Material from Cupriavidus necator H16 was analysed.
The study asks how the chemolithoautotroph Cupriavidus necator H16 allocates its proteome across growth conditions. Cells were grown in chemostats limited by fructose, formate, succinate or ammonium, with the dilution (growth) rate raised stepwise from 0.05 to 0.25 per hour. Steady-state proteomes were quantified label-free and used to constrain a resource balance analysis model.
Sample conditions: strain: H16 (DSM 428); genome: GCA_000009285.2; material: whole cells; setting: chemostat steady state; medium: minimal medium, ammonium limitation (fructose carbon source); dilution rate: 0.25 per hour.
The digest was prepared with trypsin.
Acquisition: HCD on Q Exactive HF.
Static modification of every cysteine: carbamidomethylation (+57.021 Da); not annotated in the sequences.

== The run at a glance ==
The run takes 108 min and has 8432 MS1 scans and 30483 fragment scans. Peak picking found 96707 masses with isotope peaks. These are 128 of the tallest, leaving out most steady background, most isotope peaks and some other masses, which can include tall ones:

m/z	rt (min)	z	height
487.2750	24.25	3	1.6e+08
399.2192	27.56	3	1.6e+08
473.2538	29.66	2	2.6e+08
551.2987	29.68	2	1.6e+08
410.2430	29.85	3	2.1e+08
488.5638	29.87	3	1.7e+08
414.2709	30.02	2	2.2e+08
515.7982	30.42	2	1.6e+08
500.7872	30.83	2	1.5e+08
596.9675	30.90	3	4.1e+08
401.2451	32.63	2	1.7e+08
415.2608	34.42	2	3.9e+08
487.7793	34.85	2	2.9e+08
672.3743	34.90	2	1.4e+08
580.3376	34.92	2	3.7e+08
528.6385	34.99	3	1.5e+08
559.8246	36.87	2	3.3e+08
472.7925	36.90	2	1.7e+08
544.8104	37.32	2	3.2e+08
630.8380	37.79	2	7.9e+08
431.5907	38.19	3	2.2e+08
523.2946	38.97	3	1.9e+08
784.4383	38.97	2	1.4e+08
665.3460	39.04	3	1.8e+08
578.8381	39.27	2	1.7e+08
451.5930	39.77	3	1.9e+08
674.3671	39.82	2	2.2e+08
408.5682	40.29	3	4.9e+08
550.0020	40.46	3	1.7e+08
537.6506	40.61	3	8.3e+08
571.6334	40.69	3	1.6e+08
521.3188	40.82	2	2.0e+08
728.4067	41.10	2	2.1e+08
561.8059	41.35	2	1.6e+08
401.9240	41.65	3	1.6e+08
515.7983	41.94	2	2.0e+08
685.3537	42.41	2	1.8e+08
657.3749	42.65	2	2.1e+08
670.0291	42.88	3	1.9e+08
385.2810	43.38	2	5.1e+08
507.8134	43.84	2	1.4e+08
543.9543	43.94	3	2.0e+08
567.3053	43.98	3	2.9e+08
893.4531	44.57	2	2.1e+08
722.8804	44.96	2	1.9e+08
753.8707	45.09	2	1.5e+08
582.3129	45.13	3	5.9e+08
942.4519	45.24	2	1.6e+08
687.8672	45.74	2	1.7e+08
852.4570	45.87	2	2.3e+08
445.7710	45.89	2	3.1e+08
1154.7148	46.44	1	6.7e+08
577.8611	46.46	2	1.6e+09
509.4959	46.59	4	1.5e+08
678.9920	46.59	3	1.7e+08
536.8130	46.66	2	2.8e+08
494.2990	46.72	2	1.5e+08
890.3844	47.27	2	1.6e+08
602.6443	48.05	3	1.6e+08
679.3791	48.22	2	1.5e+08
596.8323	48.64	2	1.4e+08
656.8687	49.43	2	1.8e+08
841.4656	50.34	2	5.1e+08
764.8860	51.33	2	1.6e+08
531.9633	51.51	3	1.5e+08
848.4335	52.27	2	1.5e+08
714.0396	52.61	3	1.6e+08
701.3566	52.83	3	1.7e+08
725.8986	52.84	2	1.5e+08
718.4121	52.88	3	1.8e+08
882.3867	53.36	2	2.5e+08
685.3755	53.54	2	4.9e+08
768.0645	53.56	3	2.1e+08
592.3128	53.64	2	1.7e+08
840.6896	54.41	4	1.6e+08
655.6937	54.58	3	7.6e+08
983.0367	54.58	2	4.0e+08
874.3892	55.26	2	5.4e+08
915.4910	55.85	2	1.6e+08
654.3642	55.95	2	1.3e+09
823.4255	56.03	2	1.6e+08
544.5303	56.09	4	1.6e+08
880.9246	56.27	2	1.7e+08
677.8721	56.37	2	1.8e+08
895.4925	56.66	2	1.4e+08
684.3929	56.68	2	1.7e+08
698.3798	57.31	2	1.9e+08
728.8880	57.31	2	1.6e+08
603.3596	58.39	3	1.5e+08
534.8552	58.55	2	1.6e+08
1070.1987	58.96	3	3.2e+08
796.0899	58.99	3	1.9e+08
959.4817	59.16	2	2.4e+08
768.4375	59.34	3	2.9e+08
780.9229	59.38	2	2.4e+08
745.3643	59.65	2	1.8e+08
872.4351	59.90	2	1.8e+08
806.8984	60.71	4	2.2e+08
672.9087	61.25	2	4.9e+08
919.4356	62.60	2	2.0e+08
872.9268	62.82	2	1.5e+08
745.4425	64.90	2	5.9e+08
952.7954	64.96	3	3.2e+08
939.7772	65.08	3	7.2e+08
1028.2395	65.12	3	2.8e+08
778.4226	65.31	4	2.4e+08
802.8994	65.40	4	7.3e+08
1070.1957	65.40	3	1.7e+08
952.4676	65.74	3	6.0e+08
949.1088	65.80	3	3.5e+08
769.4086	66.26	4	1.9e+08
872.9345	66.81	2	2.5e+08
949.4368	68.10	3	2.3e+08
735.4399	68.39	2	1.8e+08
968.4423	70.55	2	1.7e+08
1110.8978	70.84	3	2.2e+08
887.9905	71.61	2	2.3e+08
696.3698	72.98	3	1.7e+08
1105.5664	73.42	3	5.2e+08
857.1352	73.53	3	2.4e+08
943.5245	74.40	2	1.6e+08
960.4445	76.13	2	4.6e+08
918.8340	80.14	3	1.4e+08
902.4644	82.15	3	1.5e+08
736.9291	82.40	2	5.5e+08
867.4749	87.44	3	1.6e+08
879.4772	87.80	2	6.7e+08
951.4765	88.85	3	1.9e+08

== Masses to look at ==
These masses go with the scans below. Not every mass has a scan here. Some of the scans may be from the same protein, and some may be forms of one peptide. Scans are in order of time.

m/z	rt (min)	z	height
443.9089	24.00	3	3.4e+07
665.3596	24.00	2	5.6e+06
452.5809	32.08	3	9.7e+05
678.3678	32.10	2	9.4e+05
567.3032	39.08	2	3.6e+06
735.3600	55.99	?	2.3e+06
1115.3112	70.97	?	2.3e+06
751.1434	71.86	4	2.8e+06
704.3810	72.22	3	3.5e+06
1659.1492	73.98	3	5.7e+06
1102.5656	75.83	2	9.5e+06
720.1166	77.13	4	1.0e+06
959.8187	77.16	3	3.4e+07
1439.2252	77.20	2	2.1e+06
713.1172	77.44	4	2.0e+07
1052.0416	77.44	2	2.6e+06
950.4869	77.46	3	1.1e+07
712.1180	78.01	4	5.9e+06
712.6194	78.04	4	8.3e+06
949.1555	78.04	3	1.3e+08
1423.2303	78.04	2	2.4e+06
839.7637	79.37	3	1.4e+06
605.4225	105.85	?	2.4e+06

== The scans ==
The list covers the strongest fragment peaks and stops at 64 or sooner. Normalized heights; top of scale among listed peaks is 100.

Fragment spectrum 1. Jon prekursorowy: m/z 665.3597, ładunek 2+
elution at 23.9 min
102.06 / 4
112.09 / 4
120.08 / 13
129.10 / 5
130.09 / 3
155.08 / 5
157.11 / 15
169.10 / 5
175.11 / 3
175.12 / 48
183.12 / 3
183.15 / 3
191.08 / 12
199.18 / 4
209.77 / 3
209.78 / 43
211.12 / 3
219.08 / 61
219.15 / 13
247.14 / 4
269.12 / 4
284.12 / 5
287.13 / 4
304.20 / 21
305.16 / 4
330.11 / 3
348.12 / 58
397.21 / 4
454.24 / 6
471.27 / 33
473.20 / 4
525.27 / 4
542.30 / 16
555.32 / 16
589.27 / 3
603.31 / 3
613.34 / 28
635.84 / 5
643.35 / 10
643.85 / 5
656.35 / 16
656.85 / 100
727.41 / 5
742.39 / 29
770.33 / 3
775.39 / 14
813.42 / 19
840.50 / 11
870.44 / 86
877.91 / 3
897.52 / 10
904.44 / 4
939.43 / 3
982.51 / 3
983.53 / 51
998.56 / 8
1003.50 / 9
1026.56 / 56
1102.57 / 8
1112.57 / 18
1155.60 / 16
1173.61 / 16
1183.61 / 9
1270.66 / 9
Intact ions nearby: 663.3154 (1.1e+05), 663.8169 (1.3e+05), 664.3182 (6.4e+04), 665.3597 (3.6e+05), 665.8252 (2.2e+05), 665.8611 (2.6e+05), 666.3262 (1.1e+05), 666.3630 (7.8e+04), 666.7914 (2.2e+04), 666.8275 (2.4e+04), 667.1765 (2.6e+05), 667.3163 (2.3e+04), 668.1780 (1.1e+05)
Suggested sequence: RAVVEATLGEER
Match confidence: confident
Source protein: 30S ribosomal protein S1 (rpsA, Q0KDH6)
Labelled peaks:
ion	m/z
y1	175.12
y5	603.31
y7	775.39
y8	904.44
y9	1003.50
y10	1102.57
y11	1173.61
b5	555.32
b7	727.41
b8	840.50
b9	897.52
b10	1026.56
b11	1155.60
y1-H2O	157.11
y2-NH3	287.13
y4-NH3	473.20
b2-NH3	211.12
a10	998.56
p-H2O^2	656.35
p-NH3^2	656.85
imm(E)	102.06
imm(R-NH3)	112.09

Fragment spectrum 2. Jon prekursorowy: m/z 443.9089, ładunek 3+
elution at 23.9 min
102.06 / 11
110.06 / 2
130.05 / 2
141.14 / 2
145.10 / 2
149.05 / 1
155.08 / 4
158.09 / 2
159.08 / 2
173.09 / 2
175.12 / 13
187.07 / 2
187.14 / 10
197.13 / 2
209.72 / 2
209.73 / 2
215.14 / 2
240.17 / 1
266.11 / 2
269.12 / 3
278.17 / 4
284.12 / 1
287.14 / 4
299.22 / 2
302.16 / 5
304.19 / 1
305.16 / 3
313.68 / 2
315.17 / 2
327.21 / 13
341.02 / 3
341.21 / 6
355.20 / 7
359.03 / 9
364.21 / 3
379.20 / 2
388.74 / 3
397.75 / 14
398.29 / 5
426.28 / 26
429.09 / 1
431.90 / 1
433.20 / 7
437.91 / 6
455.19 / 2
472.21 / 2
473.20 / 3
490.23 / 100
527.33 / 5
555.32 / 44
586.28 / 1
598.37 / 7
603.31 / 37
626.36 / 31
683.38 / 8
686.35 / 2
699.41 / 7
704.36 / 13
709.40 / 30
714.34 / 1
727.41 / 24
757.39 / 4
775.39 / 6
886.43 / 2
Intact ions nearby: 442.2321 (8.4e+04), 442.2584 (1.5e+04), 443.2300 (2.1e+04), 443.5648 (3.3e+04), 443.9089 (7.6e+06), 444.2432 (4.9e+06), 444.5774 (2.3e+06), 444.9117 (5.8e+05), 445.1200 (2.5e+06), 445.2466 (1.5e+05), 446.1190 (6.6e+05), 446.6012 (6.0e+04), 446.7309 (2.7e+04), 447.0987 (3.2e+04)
Same neutral mass as scan 1, in a different charge state and at about the same time. The peaks in common include scan 1's b5, b7, y1, y5 and y7.
Suggested sequence: RAVVEATLGEER
Match confidence: confident
Source protein: 30S ribosomal protein S1 (rpsA, Q0KDH6)
Labelled peaks:
ion	m/z
y1	175.12
y3	433.20
y4	490.23
y5	603.31
y5^2	302.16
y6	704.36
y7	775.39
b3	327.21
b4	426.28
b5	555.32
b5^2	278.17
b6	626.36
b6^2	313.68
b7	727.41
b7^2	364.21
y1-NH3	158.09
y2-NH3	287.14
y4-H2O	472.21
y4-NH3	473.20
y5-NH3	586.28
y6-H2O	686.35
y7-H2O	757.39
y7-H2O^2	379.20
y8-H2O	886.43
b7-H2O	709.40
b7-H2O^2	355.20
a3	299.22
a4	398.29
a5	527.33
a6	598.37
a7	699.41
p-H2O^3	437.91
internal AT-CO	145.10
internal AT-H2O	155.08
internal GE-CO	159.08
internal AT	173.09
internal GE	187.07
internal TL-CO	187.14
internal TL-H2O	197.13
internal TL	215.14
imm(E)	102.06

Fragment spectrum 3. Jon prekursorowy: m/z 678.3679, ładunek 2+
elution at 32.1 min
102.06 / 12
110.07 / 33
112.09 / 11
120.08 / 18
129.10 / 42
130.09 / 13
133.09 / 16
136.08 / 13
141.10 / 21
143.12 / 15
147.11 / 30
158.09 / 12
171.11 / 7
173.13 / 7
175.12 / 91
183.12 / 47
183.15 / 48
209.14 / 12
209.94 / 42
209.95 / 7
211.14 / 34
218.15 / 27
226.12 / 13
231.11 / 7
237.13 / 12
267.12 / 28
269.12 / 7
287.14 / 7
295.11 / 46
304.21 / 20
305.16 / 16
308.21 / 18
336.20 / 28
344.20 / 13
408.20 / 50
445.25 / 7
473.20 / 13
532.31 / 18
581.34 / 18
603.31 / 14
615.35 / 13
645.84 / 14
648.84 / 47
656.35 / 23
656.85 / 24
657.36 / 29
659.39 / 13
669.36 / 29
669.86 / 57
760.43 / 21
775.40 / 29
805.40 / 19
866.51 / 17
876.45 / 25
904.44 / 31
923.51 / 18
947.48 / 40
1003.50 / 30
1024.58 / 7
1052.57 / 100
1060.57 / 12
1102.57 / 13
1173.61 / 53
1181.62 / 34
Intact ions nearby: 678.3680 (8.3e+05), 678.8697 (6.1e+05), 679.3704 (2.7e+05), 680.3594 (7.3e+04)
Relative to scan 2, this peptide measures about 26.02 Da heavier. Shared peaks include scan 2's y1, y5 and y7. Moved by the same mass: that scan's b5 to 581.34.
Suggested sequence: (+26.02)-RAVVEATLGEER
Match confidence: fairly confident
Source protein: 30S ribosomal protein S1 (rpsA, Q0KDH6)
Labelled peaks:
ion	m/z
y1	175.12
y5	603.31
y7	775.40
y8	904.44
y9	1003.50
y10	1102.57
y11	1173.61
b1	183.12
b5	581.34
b8	866.51
b10	1052.57
b11	1181.62
y1-NH3	158.09
y2-NH3	287.14
y4-NH3	473.20
b2-NH3	237.13
b3-NH3	336.20
a10	1024.58
p-H2O^2	669.36
p-NH3^2	669.86
imm(E)	102.06
imm(R-NH3)	112.09

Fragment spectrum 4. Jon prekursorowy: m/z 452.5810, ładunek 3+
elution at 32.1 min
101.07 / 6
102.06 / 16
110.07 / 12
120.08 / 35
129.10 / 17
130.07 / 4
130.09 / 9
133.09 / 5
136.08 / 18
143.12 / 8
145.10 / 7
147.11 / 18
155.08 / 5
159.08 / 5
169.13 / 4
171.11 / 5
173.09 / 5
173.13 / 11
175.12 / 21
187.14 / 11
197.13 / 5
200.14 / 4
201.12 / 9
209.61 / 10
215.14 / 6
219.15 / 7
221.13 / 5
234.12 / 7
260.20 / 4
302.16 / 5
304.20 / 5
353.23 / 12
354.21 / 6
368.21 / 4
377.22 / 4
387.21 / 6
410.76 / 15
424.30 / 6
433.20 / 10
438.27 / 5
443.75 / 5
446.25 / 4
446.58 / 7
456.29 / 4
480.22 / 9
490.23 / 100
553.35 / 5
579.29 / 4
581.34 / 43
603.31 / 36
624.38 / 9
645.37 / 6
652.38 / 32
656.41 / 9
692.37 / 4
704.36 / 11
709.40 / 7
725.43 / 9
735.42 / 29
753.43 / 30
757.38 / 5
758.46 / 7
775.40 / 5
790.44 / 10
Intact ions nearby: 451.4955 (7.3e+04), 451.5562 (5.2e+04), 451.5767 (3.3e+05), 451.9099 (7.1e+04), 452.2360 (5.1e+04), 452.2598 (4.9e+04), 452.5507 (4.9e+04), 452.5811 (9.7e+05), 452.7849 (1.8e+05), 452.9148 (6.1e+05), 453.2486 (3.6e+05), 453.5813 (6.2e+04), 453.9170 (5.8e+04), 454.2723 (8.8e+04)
The same neutral mass as scan 3, in a different charge state and at about the same time. The peaks in common include scan 3's b5, y1, y5 and y7.
Suggested sequence: (+26.02)-RAVVEATLGEER
Match confidence: leaning
Source protein: 30S ribosomal protein S1 (rpsA, Q0KDH6), if the peptide is right
Labelled peaks:
ion	m/z
y1	175.12
y3	433.20
y4	490.23
y5	603.31
y5^2	302.16
y6	704.36
y7	775.40
b3	353.23
b5	581.34
b6	652.38
b7	753.43
b7^2	377.22
y7-H2O	757.38
b7-H2O	735.42
b7-H2O^2	368.21
a5	553.35
a6	624.38
a7	725.43
p-H2O^3	446.58
internal AV-CO	143.12
internal AT-CO	145.10
internal AT-H2O	155.08
internal AV	171.11
internal AT	173.09
internal TL-CO	187.14
internal TL-H2O	197.13
internal TL	215.14
imm(E)	102.06

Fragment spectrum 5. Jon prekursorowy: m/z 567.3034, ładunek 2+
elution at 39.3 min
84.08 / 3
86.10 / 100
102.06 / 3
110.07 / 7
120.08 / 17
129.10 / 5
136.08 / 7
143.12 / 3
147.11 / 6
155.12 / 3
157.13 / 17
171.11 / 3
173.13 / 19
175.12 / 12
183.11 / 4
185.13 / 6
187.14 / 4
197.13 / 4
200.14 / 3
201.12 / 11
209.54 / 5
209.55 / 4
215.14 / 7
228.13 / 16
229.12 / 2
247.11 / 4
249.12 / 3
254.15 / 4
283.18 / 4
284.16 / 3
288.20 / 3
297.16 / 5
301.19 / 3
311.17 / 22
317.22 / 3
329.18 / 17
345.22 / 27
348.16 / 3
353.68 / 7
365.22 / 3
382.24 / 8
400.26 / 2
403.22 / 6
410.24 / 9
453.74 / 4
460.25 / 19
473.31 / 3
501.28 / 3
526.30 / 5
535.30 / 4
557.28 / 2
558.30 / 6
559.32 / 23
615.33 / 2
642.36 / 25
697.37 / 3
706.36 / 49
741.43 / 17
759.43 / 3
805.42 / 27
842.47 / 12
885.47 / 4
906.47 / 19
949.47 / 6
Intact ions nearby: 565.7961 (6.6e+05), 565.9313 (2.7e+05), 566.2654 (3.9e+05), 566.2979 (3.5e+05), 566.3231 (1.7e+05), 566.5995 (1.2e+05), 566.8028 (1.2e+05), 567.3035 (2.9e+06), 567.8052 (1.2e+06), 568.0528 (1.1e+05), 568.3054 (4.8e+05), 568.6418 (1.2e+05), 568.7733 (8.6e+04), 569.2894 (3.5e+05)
Suggested sequence: GGLTVM(+15.99)VN(+0.98)GIR
Match confidence: confident
Source protein: 30S ribosomal protein S1 (rpsA, Q0KDH6)
Labelled peaks:
ion	m/z
y1	175.12
y2	288.20
y3	345.22
y4	460.25
y5	559.32
y6	706.36
y6^2	353.68
y7	805.42
y7^2	403.22
y8	906.47
y8^2	453.74
b3	228.13
b4	329.18
y6-CH4SO	642.36
y7-CH4SO	741.43
y8-CH4SO	842.47
y9-H2O^2	501.28
b4-H2O	311.17
b5-H2O	410.24
b6-H2O	557.28
a3	200.14
a4	301.19
p-CH4SO^2	535.30
p-H2O^2	558.30
internal GL-CO	143.12
internal GL	171.11
internal TV-CO	173.13
internal TV-H2O	183.11
internal LT-CO	187.14
internal LT-H2O	197.13
internal TV	201.12
internal LT	215.14
internal VM(+15.99)	247.11
internal TVM(+15.99)	348.16
imm(L/I)	86.10

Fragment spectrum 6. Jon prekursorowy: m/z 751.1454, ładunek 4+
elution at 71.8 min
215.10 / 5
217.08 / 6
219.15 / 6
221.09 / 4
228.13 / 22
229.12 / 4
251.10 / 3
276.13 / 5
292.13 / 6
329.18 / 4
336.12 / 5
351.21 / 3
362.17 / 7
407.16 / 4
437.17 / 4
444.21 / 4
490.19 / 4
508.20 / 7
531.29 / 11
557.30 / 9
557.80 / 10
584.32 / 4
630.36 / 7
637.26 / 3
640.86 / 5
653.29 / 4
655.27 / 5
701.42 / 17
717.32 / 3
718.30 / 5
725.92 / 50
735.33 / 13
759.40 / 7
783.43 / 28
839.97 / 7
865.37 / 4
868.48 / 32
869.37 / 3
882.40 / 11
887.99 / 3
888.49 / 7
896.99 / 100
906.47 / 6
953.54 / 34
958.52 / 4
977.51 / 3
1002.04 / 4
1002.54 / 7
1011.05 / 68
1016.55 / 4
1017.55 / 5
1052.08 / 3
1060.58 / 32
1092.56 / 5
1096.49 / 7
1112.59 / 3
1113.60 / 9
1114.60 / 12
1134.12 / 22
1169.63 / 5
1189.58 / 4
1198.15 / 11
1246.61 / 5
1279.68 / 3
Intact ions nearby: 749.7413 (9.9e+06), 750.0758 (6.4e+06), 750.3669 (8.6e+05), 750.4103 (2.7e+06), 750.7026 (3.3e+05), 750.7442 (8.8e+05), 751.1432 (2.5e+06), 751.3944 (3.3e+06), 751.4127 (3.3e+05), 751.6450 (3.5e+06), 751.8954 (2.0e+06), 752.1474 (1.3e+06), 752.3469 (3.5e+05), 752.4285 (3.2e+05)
Suggested sequence: NITDYGAFVDLGGIDGLLHITDLAWRR
Match confidence: confident
Source protein: 30S ribosomal protein S1 (rpsA, Q0KDH6)
Labelled peaks:
ion	m/z
y5	701.42
y5^2	351.21
y9^2	584.32
y10^2	640.86
y12^2	725.92
y13^2	783.43
y14^2	839.97
y15^2	868.48
y16^2	896.99
y17^2	953.54
y18^2	1011.05
y19^2	1060.58
y20^2	1134.12
y21^2	1169.63
y22^2	1198.15
y23^2	1279.68
b2	228.13
b3	329.18
b4	444.21
b7	735.33
b8	882.40
b10	1096.49
y16-H2O^2	887.99
y16-NH3^2	888.49
y18-H2O^2	1002.04
y18-NH3^2	1002.54
b7-H2O	717.32
b7-NH3	718.30
b8-NH3	865.37
internal VD	215.10
internal TD	217.08
internal YG	221.09
internal DL	229.12
internal GAF	276.13
internal YGA	292.13
internal DYG	336.12
internal FVD	362.17
internal DYGA	407.16
internal TDYG	437.17

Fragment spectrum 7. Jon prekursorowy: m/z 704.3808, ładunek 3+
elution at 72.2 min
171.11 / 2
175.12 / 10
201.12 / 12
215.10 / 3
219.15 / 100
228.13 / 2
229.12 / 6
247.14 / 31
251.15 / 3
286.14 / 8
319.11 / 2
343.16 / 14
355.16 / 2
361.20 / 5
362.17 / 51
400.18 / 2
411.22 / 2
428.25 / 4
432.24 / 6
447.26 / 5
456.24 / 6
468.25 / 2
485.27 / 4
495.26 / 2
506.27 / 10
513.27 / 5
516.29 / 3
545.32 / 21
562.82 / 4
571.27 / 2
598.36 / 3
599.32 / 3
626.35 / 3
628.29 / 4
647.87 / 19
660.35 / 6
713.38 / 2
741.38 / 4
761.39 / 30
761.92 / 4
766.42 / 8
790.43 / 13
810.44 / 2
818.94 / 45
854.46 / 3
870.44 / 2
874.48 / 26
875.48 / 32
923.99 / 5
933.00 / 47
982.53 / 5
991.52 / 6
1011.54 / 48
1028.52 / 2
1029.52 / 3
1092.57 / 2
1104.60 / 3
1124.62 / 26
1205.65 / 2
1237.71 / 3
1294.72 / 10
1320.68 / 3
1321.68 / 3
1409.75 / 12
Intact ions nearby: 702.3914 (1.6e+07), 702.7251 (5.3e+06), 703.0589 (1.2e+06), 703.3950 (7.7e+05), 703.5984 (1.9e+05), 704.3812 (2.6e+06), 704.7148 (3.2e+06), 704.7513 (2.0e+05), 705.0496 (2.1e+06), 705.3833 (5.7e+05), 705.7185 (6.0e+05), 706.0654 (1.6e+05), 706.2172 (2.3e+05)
Suggested sequence: FVDLGGIDGLLHITDLAWR
Match confidence: confident
Source protein: 30S ribosomal protein S1 (rpsA, Q0KDH6)
Labelled peaks:
ion	m/z
y1	175.12
y2	361.20
y3	432.24
y4	545.32
y5	660.35
y6	761.39
y7	874.48
y8	1011.54
y8^2	506.27
y9	1124.62
y9^2	562.82
y10	1237.71
y11	1294.72
y11^2	647.87
y12	1409.75
y13^2	761.92
y14^2	790.43
y15^2	818.94
y16^2	875.48
y17^2	933.00
y18^2	982.53
b2	247.14
b3	362.17
y15-NH3^2	810.44
y17-H2O^2	923.99
a2	219.15
internal LG	171.11
internal DL-CO	201.12
internal VD	215.10
internal LGG	228.13
internal DL	229.12
internal LH	251.15
internal DLG	286.14
internal DLGG	343.16

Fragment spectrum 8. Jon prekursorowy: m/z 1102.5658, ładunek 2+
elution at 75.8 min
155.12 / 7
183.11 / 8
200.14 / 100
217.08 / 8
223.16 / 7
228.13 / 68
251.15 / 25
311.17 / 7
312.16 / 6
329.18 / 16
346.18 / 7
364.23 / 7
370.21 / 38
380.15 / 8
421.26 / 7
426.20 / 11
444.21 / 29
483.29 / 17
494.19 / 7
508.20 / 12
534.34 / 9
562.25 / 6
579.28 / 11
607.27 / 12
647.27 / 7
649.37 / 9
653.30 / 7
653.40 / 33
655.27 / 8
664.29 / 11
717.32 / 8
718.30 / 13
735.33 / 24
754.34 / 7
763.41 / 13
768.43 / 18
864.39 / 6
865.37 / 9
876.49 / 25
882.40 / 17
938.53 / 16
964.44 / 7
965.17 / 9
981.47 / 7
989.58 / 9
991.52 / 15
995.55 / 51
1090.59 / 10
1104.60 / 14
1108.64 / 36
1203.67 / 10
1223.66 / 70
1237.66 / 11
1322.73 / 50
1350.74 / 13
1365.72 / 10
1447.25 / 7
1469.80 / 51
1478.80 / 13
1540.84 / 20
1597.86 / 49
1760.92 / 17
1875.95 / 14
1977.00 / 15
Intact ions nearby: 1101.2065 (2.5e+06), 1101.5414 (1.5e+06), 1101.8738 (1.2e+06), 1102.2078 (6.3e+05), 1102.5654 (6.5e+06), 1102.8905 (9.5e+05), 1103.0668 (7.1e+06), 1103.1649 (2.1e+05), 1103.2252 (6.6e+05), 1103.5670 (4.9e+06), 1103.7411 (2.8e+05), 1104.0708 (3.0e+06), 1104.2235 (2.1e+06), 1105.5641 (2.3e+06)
Compared with scan 6, the neutral mass is about 797.44 Da lighter. The peaks in common include scan 6's b2, b3, b4, b7 and b8.
Suggested sequence: NITDYGAFVDLGGIDGLLHIT
Match confidence: confident
Source protein: 30S ribosomal protein S1 (rpsA, Q0KDH6)
Labelled peaks:
ion	m/z
y3	370.21
y4	483.29
y6	653.40
y7	768.43
y9	938.53
y10	995.55
y11	1108.64
y12	1223.66
y13	1322.73
y14	1469.80
y15	1540.84
y16	1597.86
y17	1760.92
y18	1875.95
y19	1977.00
b2	228.13
b3	329.18
b4	444.21
b5	607.27
b6	664.29
b7	735.33
b8	882.40
b9	981.47
b3-H2O	311.17
b3-NH3	312.16
b4-H2O	426.20
b6-NH3	647.27
b7-H2O	717.32
b7-NH3	718.30
b8-H2O	864.39
b8-NH3	865.37
b9-NH3	964.44
a2	200.14
a5	579.28
internal TD	217.08
internal LH-CO	223.16
internal LH	251.15
internal LLH	364.23
internal TDY	380.15
internal GLLH	421.26

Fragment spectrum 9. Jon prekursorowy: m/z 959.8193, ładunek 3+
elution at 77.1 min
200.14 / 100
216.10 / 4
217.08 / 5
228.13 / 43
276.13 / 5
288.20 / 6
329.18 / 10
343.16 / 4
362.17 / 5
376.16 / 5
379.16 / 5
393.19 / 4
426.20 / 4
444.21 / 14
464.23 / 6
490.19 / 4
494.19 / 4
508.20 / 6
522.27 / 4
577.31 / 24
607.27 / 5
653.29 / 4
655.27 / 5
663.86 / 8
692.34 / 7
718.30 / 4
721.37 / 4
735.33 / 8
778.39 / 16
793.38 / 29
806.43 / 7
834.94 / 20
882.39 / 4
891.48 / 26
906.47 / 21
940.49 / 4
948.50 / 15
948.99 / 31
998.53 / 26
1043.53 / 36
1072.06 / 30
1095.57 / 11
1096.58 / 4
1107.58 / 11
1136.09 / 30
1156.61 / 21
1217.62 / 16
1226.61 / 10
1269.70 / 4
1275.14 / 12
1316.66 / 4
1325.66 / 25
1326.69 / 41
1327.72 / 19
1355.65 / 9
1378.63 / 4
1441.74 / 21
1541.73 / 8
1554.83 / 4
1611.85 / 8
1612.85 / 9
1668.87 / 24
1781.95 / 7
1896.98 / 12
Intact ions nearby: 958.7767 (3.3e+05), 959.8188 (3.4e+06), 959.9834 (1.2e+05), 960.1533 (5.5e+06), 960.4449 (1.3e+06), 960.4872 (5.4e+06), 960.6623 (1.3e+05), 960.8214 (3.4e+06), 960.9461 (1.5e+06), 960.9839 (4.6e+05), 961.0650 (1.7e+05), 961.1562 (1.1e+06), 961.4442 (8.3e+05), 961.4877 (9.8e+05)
Against scan 6, the neutral mass is about 124.12 Da lighter. Recurring here: that scan's b2, b3, b4, b7 and b8. Shifted by that mass, divided by the ion's charge: scan 6's y5 to 577.31 (y4 here), y9^2 to 522.27 (y8^2 here), y12^2 to 663.86 (y11^2 here), y13^2 to 721.37 (y12^2 here), y15^2 to 806.43 (y14^2 here).
Suggested sequence: NITDYGAFVDLGGIDGLLHITDLAW(+31.99)R
Match confidence: fairly confident
Source protein: 30S ribosomal protein S1 (rpsA, Q0KDH6)
Labelled peaks:
ion	m/z
y2	393.19
y3	464.23
y4	577.31
y5	692.34
y6	793.38
y7	906.47
y8	1043.53
y8^2	522.27
y9	1156.61
y10	1269.70
y11^2	663.86
y12	1441.74
y12^2	721.37
y13	1554.83
y14	1611.85
y14^2	806.43
y15	1668.87
y15^2	834.94
y16	1781.95
y16^2	891.48
y17	1896.98
y17^2	948.99
y18^2	998.53
y19^2	1072.06
y20^2	1107.58
y21^2	1136.09
y22^2	1217.62
y23^2	1275.14
y24^2	1325.66
b2	228.13
b3	329.18
b4	444.21
b5	607.27
b7	735.33
b8	882.39
y2-NH3	376.16
y17-NH3^2	940.49
y24-H2O^2	1316.66
b4-H2O	426.20
b7-NH3	718.30
a2	200.14
internal TD	217.08
internal GAF	276.13
internal DLGG	343.16
internal FVD	362.17
y14 iso1	1612.85

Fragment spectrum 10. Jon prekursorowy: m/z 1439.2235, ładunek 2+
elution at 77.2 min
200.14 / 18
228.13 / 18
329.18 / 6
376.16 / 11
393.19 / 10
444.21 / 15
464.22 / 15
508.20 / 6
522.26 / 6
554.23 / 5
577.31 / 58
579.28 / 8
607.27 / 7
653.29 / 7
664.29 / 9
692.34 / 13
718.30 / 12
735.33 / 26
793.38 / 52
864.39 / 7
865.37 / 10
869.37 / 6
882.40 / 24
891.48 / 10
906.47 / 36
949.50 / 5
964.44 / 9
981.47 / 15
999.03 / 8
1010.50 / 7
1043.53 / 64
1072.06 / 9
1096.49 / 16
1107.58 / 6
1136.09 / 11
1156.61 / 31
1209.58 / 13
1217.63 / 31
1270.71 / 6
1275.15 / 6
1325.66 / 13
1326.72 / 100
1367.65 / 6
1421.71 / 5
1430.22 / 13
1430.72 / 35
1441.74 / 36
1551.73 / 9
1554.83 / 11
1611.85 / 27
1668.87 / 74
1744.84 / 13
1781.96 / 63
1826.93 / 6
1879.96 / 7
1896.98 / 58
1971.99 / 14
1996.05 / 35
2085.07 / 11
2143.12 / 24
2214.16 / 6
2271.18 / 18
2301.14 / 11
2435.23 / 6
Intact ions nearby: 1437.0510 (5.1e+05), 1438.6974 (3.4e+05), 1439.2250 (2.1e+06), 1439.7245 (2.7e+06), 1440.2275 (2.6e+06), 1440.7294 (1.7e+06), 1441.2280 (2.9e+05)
Same neutral mass as scan 9, in a different charge state and at about the same time. Shared peaks include that scan's y16^2, y17, y19^2, y20^2, y21^2, y22^2, y23^2 and y24^2.
Suggested sequence: NITDYGAFVDLGGIDGLLHITDLAW(+31.99)R
Match confidence: fairly confident
Source protein: 30S ribosomal protein S1 (rpsA, Q0KDH6)
Labelled peaks:
ion	m/z
y2	393.19
y3	464.22
y4	577.31
y5	692.34
y6	793.38
y7	906.47
y8	1043.53
y9	1156.61
y11	1326.72
y12	1441.74
y13	1554.83
y14	1611.85
y15	1668.87
y16	1781.96
y16^2	891.48
y17	1896.98
y18	1996.05
y19	2143.12
y19^2	1072.06
y20	2214.16
y20^2	1107.58
y21	2271.18
y21^2	1136.09
y22^2	1217.63
y23^2	1275.15
y24^2	1325.66
b2	228.13
b3	329.18
b4	444.21
b5	607.27
b6	664.29
b7	735.33
b8	882.40
b9	981.47
b10	1096.49
b11	1209.58
b15	1551.73
b19	1971.99
b20	2085.07
b22	2301.14
y2-NH3	376.16
y17-NH3	1879.96
b7-NH3	718.30
b8-H2O	864.39
b8-NH3	865.37
b9-NH3	964.44
a2	200.14
a5	579.28
p-H2O^2	1430.22
p-NH3^2	1430.72

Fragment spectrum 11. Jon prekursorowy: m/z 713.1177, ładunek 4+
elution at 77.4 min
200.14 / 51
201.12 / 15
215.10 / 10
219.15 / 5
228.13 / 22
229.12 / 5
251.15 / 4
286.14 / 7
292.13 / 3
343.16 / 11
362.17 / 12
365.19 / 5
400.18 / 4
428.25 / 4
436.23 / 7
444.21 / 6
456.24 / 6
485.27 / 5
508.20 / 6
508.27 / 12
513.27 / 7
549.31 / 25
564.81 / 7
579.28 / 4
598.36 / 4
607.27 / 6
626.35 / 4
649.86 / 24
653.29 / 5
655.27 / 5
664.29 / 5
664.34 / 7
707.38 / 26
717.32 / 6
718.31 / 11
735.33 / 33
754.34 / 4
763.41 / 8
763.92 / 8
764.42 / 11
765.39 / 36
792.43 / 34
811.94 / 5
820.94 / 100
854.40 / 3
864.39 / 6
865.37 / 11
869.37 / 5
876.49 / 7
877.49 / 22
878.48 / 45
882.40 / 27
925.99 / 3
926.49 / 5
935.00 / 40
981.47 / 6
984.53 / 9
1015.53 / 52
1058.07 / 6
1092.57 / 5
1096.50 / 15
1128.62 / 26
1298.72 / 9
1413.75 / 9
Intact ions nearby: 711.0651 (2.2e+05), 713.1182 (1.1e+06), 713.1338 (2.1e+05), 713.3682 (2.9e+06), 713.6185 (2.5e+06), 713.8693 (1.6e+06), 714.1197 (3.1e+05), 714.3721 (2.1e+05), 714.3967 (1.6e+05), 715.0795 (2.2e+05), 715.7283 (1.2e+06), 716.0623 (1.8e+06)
Relative to scan 10, the neutral mass is about 27.99 Da lighter. Shared peaks include scan 10's b2, b4, b5, b6, b7, b8, b9 and b10. Shifted by that mass: that scan's y2 to 365.19, y3 to 436.23, y4 to 549.31, y5 to 664.34, y6 to 765.39.
Suggested sequence: NITDYGAFVDLGGIDGLLHITDLAW(+3.99)R
Match confidence: fairly confident
Source protein: 30S ribosomal protein S1 (rpsA, Q0KDH6)
Labelled peaks:
ion	m/z
y2	365.19
y3	436.23
y4	549.31
y5	664.34
y6	765.39
y7	878.48
y8	1015.53
y8^2	508.27
y9	1128.62
y9^2	564.81
y11	1298.72
y11^2	649.86
y12	1413.75
y12^2	707.38
y13^2	763.92
y14^2	792.43
y15^2	820.94
y16^2	877.49
y17^2	935.00
y18^2	984.53
y19^2	1058.07
b2	228.13
b4	444.21
b5	607.27
b6	664.29
b7	735.33
b8	882.40
b9	981.47
b10	1096.50
y15-H2O^2	811.94
y17-H2O^2	925.99
y17-NH3^2	926.49
b7-H2O	717.32
b7-NH3	718.31
b8-H2O	864.39
b8-NH3	865.37
a2	200.14
a5	579.28
internal DL-CO	201.12
internal VD	215.10
internal DL	229.12
internal LH	251.15
internal DLG	286.14
internal YGA	292.13
internal DLGG	343.16
internal FVD	362.17
y13^2 iso1	764.42

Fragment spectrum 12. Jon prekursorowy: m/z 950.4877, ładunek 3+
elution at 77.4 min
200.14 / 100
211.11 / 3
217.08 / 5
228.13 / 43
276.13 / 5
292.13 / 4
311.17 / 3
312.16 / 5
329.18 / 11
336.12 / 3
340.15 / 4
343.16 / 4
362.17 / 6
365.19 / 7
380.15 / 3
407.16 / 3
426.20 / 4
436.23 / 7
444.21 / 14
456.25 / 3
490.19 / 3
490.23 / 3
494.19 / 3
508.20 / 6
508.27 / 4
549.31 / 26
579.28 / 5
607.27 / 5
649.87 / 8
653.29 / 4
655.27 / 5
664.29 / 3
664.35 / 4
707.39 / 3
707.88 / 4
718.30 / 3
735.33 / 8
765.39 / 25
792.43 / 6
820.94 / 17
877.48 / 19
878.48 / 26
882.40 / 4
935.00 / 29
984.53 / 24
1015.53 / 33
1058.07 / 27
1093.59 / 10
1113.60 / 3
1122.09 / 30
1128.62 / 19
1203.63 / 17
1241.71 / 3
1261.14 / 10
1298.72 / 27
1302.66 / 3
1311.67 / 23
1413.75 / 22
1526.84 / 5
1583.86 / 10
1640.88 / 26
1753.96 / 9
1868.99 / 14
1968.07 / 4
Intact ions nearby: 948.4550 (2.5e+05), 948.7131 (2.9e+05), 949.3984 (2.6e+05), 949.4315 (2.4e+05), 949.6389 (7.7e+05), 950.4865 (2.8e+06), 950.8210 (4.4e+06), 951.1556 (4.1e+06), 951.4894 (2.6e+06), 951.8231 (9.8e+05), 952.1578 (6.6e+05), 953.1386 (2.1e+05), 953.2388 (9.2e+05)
The same neutral mass as scan 11, in a different charge state and at about the same time. The peaks in common include that scan's y11^2, y12, y14^2, y15^2, y16^2, y17^2, y18^2 and y19^2.
Suggested sequence: NITDYGAFVDLGGIDGLLHITDLAW(+3.99)R
Match confidence: fairly confident
Source protein: 30S ribosomal protein S1 (rpsA, Q0KDH6)
Labelled peaks:
ion	m/z
y2	365.19
y3	436.23
y4	549.31
y5	664.35
y6	765.39
y7	878.48
y8	1015.53
y8^2	508.27
y9	1128.62
y10	1241.71
y11	1298.72
y11^2	649.87
y12	1413.75
y13	1526.84
y14	1583.86
y14^2	792.43
y15	1640.88
y15^2	820.94
y16	1753.96
y16^2	877.48
y17	1868.99
y17^2	935.00
y18	1968.07
y18^2	984.53
y19^2	1058.07
y20^2	1093.59
y21^2	1122.09
y22^2	1203.63
y23^2	1261.14
y24^2	1311.67
b2	228.13
b3	329.18
b4	444.21
b5	607.27
b7	735.33
b8	882.40
y24-H2O^2	1302.66
b2-NH3	211.11
b3-H2O	311.17
b3-NH3	312.16
b4-H2O	426.20
b7-NH3	718.30
a2	200.14
a5	579.28
internal TD	217.08
internal GAF	276.13
internal YGA	292.13
internal DYG	336.12
internal DLGG	343.16
internal FVD	362.17
internal TDY	380.15
internal DYGA	407.16
internal DLAW(+3.99)	490.23

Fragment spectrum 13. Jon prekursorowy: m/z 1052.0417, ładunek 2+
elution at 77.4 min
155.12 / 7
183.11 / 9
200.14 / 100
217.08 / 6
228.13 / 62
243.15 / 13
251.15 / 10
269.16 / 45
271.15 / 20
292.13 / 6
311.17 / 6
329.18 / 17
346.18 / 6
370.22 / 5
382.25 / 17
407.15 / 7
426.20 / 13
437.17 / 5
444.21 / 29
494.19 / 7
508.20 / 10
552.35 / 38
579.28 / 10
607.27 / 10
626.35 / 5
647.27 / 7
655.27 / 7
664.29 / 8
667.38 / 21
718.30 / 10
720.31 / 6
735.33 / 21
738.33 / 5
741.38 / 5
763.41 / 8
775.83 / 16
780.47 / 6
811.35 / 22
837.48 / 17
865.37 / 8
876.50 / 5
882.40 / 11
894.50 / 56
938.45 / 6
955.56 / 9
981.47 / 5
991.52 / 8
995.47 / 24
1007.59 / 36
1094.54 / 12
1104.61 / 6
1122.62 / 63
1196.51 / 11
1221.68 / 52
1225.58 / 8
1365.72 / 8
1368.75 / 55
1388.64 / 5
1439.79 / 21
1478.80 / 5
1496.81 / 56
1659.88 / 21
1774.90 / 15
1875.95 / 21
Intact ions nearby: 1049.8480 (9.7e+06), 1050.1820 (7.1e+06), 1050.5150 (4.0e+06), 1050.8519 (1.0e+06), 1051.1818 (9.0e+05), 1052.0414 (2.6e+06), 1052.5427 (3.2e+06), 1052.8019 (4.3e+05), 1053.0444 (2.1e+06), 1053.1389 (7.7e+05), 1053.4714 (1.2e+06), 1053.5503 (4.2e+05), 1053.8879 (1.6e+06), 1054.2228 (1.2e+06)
Compared with scan 8, this peptide measures about 101.05 Da lighter. The peaks in common include that scan's b2, b3, b4, b5, b6, b7, b8 and b9. Moved by the same mass: that scan's y3 to 269.16 (y2 here), y4 to 382.25 (y3 here), y6 to 552.35 (y5 here), y7 to 667.38 (y6 here), y9 to 837.48 (y8 here).
Suggested sequence: NITDYGAFVDLGGIDGLLHI
Match confidence: confident
Source protein: 30S ribosomal protein S1 (rpsA, Q0KDH6)
Labelled peaks:
ion	m/z
y2	269.16
y3	382.25
y5	552.35
y6	667.38
y7	780.47
y8	837.48
y9	894.50
y10	1007.59
y11	1122.62
y12	1221.68
y13	1368.75
y14	1439.79
y15	1496.81
y16	1659.88
y17	1774.90
y18	1875.95
b2	228.13
b3	329.18
b4	444.21
b5	607.27
b6	664.29
b7	735.33
b8	882.40
b9	981.47
y2-H2O	251.15
y9-H2O	876.50
y11-H2O	1104.61
y15-H2O	1478.80
b3-H2O	311.17
b4-H2O	426.20
b6-NH3	647.27
b7-NH3	718.30
b8-NH3	865.37
a2	200.14
a5	579.28
internal TD	217.08
internal YGA	292.13
internal DYGA	407.15
internal TDYG	437.17

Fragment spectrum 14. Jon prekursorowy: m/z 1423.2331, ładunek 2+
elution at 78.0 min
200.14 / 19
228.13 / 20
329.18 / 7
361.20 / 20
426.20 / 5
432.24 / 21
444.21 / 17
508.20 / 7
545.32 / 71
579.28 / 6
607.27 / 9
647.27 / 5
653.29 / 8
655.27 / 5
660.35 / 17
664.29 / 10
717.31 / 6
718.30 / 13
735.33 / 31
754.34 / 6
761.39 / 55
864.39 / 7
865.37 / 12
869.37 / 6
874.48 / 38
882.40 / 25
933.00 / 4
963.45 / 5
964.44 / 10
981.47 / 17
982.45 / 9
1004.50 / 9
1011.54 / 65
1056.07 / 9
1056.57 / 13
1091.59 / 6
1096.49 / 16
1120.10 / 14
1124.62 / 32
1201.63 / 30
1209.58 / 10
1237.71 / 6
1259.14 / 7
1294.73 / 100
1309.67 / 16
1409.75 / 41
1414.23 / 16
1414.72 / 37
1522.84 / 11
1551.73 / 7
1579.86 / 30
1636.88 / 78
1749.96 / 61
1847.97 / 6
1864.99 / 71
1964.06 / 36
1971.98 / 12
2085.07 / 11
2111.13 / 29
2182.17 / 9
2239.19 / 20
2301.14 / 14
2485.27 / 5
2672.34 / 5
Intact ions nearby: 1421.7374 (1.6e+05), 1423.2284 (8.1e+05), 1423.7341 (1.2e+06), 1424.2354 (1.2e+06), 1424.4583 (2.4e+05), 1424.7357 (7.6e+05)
Compared with scan 12, the neutral mass is about 3.99 Da lighter. Shared peaks include that scan's b2, b3, b4, b5, b7 and b8. Moved by the same mass: scan 12's y2 to 361.20, y3 to 432.24, y4 to 545.32, y5 to 660.35, y6 to 761.39.
Suggested sequence: NITDYGAFVDLGGIDGLLHITDLAWR
Match confidence: confident
Source protein: 30S ribosomal protein S1 (rpsA, Q0KDH6)
Labelled peaks:
ion	m/z
y2	361.20
y3	432.24
y4	545.32
y5	660.35
y6	761.39
y7	874.48
y8	1011.54
y9	1124.62
y10	1237.71
y11	1294.73
y12	1409.75
y13	1522.84
y14	1579.86
y15	1636.88
y16	1749.96
y17	1864.99
y17^2	933.00
y18	1964.06
y19	2111.13
y19^2	1056.07
y20	2182.17
y20^2	1091.59
y21	2239.19
y21^2	1120.10
y22^2	1201.63
y23^2	1259.14
y24^2	1309.67
b2	228.13
b3	329.18
b4	444.21
b5	607.27
b6	664.29
b7	735.33
b8	882.40
b9	981.47
b10	1096.49
b11	1209.58
b15	1551.73
b19	1971.98
b20	2085.07
b22	2301.14
b24	2485.27
y17-NH3	1847.97
b4-H2O	426.20
b6-NH3	647.27
b7-H2O	717.31
b7-NH3	718.30
b8-H2O	864.39
b8-NH3	865.37
b9-H2O	963.45
b9-NH3	964.44
a2	200.14
a5	579.28
p-H2O^2	1414.23
p-NH3^2	1414.72
y19^2 iso1	1056.57

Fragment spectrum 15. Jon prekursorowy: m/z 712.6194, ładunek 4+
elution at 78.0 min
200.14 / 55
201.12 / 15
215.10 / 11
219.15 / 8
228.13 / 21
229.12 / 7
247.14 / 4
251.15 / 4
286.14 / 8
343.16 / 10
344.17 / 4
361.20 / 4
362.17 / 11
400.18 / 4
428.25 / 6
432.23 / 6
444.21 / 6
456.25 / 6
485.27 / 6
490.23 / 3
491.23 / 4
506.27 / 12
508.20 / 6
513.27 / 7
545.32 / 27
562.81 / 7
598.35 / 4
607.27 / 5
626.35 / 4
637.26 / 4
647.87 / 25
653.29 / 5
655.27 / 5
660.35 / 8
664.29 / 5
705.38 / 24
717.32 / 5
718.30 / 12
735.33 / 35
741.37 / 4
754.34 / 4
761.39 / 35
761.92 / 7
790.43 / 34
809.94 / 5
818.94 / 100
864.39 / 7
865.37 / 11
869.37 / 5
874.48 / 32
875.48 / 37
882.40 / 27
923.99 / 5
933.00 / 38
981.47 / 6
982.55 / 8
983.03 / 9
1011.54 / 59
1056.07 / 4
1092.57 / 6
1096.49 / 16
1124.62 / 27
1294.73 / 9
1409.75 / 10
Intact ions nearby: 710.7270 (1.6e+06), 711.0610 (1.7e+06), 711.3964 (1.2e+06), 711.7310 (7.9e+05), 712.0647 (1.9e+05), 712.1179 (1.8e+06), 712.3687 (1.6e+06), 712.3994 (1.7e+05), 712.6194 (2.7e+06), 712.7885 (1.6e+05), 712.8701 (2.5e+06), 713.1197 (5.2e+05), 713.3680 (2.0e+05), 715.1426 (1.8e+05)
Suggested sequence: NITDYGAFVDLGGIDGLLHITDLAWR at M+2
Match confidence: confident
Source protein: 30S ribosomal protein S1 (rpsA, Q0KDH6)
Labelled peaks:
ion	m/z
y2	361.20
y3	432.23
y4	545.32
y5	660.35
y6	761.39
y7	874.48
y8	1011.54
y8^2	506.27
y9	1124.62
y9^2	562.81
y11	1294.73
y11^2	647.87
y12	1409.75
y12^2	705.38
y13^2	761.92
y14^2	790.43
y15^2	818.94
y16^2	875.48
y17^2	933.00
y19^2	1056.07
b2	228.13
b4	444.21
b5	607.27
b6	664.29
b7	735.33
b8	882.40
b9	981.47
b10	1096.49
y2-NH3	344.17
y15-H2O^2	809.94
y17-H2O^2	923.99
b7-H2O	717.32
b7-NH3	718.30
b8-H2O	864.39
b8-NH3	865.37
a2	200.14
internal DL-CO	201.12
internal VD	215.10
internal FV-CO	219.15
internal DL	229.12
internal FV	247.14
internal LH	251.15
internal DLG	286.14
internal DLGG	343.16
internal FVD	362.17

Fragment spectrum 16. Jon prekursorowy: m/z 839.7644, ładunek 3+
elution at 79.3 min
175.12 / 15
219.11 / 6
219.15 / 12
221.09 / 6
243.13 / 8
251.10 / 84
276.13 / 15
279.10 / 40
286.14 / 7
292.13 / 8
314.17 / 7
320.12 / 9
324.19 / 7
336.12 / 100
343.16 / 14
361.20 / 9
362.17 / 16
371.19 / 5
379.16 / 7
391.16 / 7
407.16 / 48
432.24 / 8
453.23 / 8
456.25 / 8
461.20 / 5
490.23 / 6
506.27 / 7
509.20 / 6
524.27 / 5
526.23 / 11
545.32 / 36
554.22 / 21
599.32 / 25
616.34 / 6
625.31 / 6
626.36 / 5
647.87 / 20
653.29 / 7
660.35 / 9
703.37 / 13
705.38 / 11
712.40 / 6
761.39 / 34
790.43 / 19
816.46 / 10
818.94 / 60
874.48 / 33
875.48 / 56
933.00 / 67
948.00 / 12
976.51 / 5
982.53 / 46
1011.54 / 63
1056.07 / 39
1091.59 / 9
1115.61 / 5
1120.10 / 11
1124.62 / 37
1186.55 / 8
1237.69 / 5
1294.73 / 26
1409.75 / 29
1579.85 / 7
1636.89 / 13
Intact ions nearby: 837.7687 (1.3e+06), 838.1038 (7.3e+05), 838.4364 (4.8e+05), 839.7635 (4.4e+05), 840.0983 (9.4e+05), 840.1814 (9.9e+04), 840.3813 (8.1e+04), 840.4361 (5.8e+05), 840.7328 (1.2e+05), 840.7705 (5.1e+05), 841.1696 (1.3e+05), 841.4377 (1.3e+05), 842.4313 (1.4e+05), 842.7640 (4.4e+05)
Relative to scan 14, this peptide measures about 328.18 Da lighter. The peaks in common include that scan's y11, y12, y14, y15, y17^2, y19^2, y20^2 and y21^2. Shifted by that mass: that scan's b5 to 279.10 (b2 here), b6 to 336.12 (b3 here), b7 to 407.16 (b4 here), b8 to 554.22 (b5 here), b9 to 653.29 (b6 here).
Suggested sequence: DYGAFVDLGGIDGLLHITDLAWR
Match confidence: confident
Source protein: 30S ribosomal protein S1 (rpsA, Q0KDH6)
Labelled peaks:
ion	m/z
y1	175.12
y2	361.20
y3	432.24
y4	545.32
y5	660.35
y6	761.39
y7	874.48
y8	1011.54
y8^2	506.27
y9	1124.62
y11	1294.73
y11^2	647.87
y12	1409.75
y12^2	705.38
y14	1579.85
y14^2	790.43
y15	1636.89
y15^2	818.94
y16^2	875.48
y17^2	933.00
y18^2	982.53
y19^2	1056.07
y20^2	1091.59
y21^2	1120.10
b2	279.10
b3	336.12
b4	407.16
b5	554.22
b6	653.29
a2	251.10
a4	379.16
a5	526.23
internal AF	219.11
internal YG	221.09
internal GAF	276.13
internal DLG	286.14
internal YGA	292.13
internal DLGG	343.16
internal FVD	362.17

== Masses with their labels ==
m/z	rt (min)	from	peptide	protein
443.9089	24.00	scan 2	RAVVEATLGEER	rpsA
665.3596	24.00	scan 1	RAVVEATLGEER	rpsA
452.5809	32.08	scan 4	(+26.02)-RAVVEATLGEER (uncertain)	rpsA, if the peptide is right
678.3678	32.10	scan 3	(+26.02)-RAVVEATLGEER	rpsA
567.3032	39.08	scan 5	GGLTVM(+15.99)VN(+0.98)GIR	rpsA
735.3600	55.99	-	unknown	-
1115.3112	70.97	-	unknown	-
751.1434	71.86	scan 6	NITDYGAFVDLGGIDGLLHITDLAWRR	rpsA
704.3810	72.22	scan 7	FVDLGGIDGLLHITDLAWR	rpsA
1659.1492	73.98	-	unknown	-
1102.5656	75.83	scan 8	NITDYGAFVDLGGIDGLLHIT	rpsA
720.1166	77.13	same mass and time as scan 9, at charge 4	NITDYGAFVDLGGIDGLLHITDLAW(+31.99)R	rpsA
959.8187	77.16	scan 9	NITDYGAFVDLGGIDGLLHITDLAW(+31.99)R	rpsA
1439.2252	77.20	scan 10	NITDYGAFVDLGGIDGLLHITDLAW(+31.99)R	rpsA
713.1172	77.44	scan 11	NITDYGAFVDLGGIDGLLHITDLAW(+3.99)R	rpsA
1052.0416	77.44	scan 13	NITDYGAFVDLGGIDGLLHI	rpsA
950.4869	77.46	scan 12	NITDYGAFVDLGGIDGLLHITDLAW(+3.99)R	rpsA
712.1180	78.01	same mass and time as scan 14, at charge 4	NITDYGAFVDLGGIDGLLHITDLAWR	rpsA
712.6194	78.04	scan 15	NITDYGAFVDLGGIDGLLHITDLAWR at M+2	rpsA
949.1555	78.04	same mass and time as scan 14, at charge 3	NITDYGAFVDLGGIDGLLHITDLAWR	rpsA
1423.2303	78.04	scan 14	NITDYGAFVDLGGIDGLLHITDLAWR	rpsA
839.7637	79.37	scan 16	DYGAFVDLGGIDGLLHITDLAWR	rpsA
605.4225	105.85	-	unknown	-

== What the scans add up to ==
- Scans 1, 2, 3, 5, 6, 7, 8, 9, 10, 11, 12, 13, 14, 15 and 16: 8 peptides of 30S ribosomal protein S1 (rpsA, Q0KDH6). These scans cover residues 123-133, 176-187 and 206-232 of its 564 residues. Scan 4 may belong here too.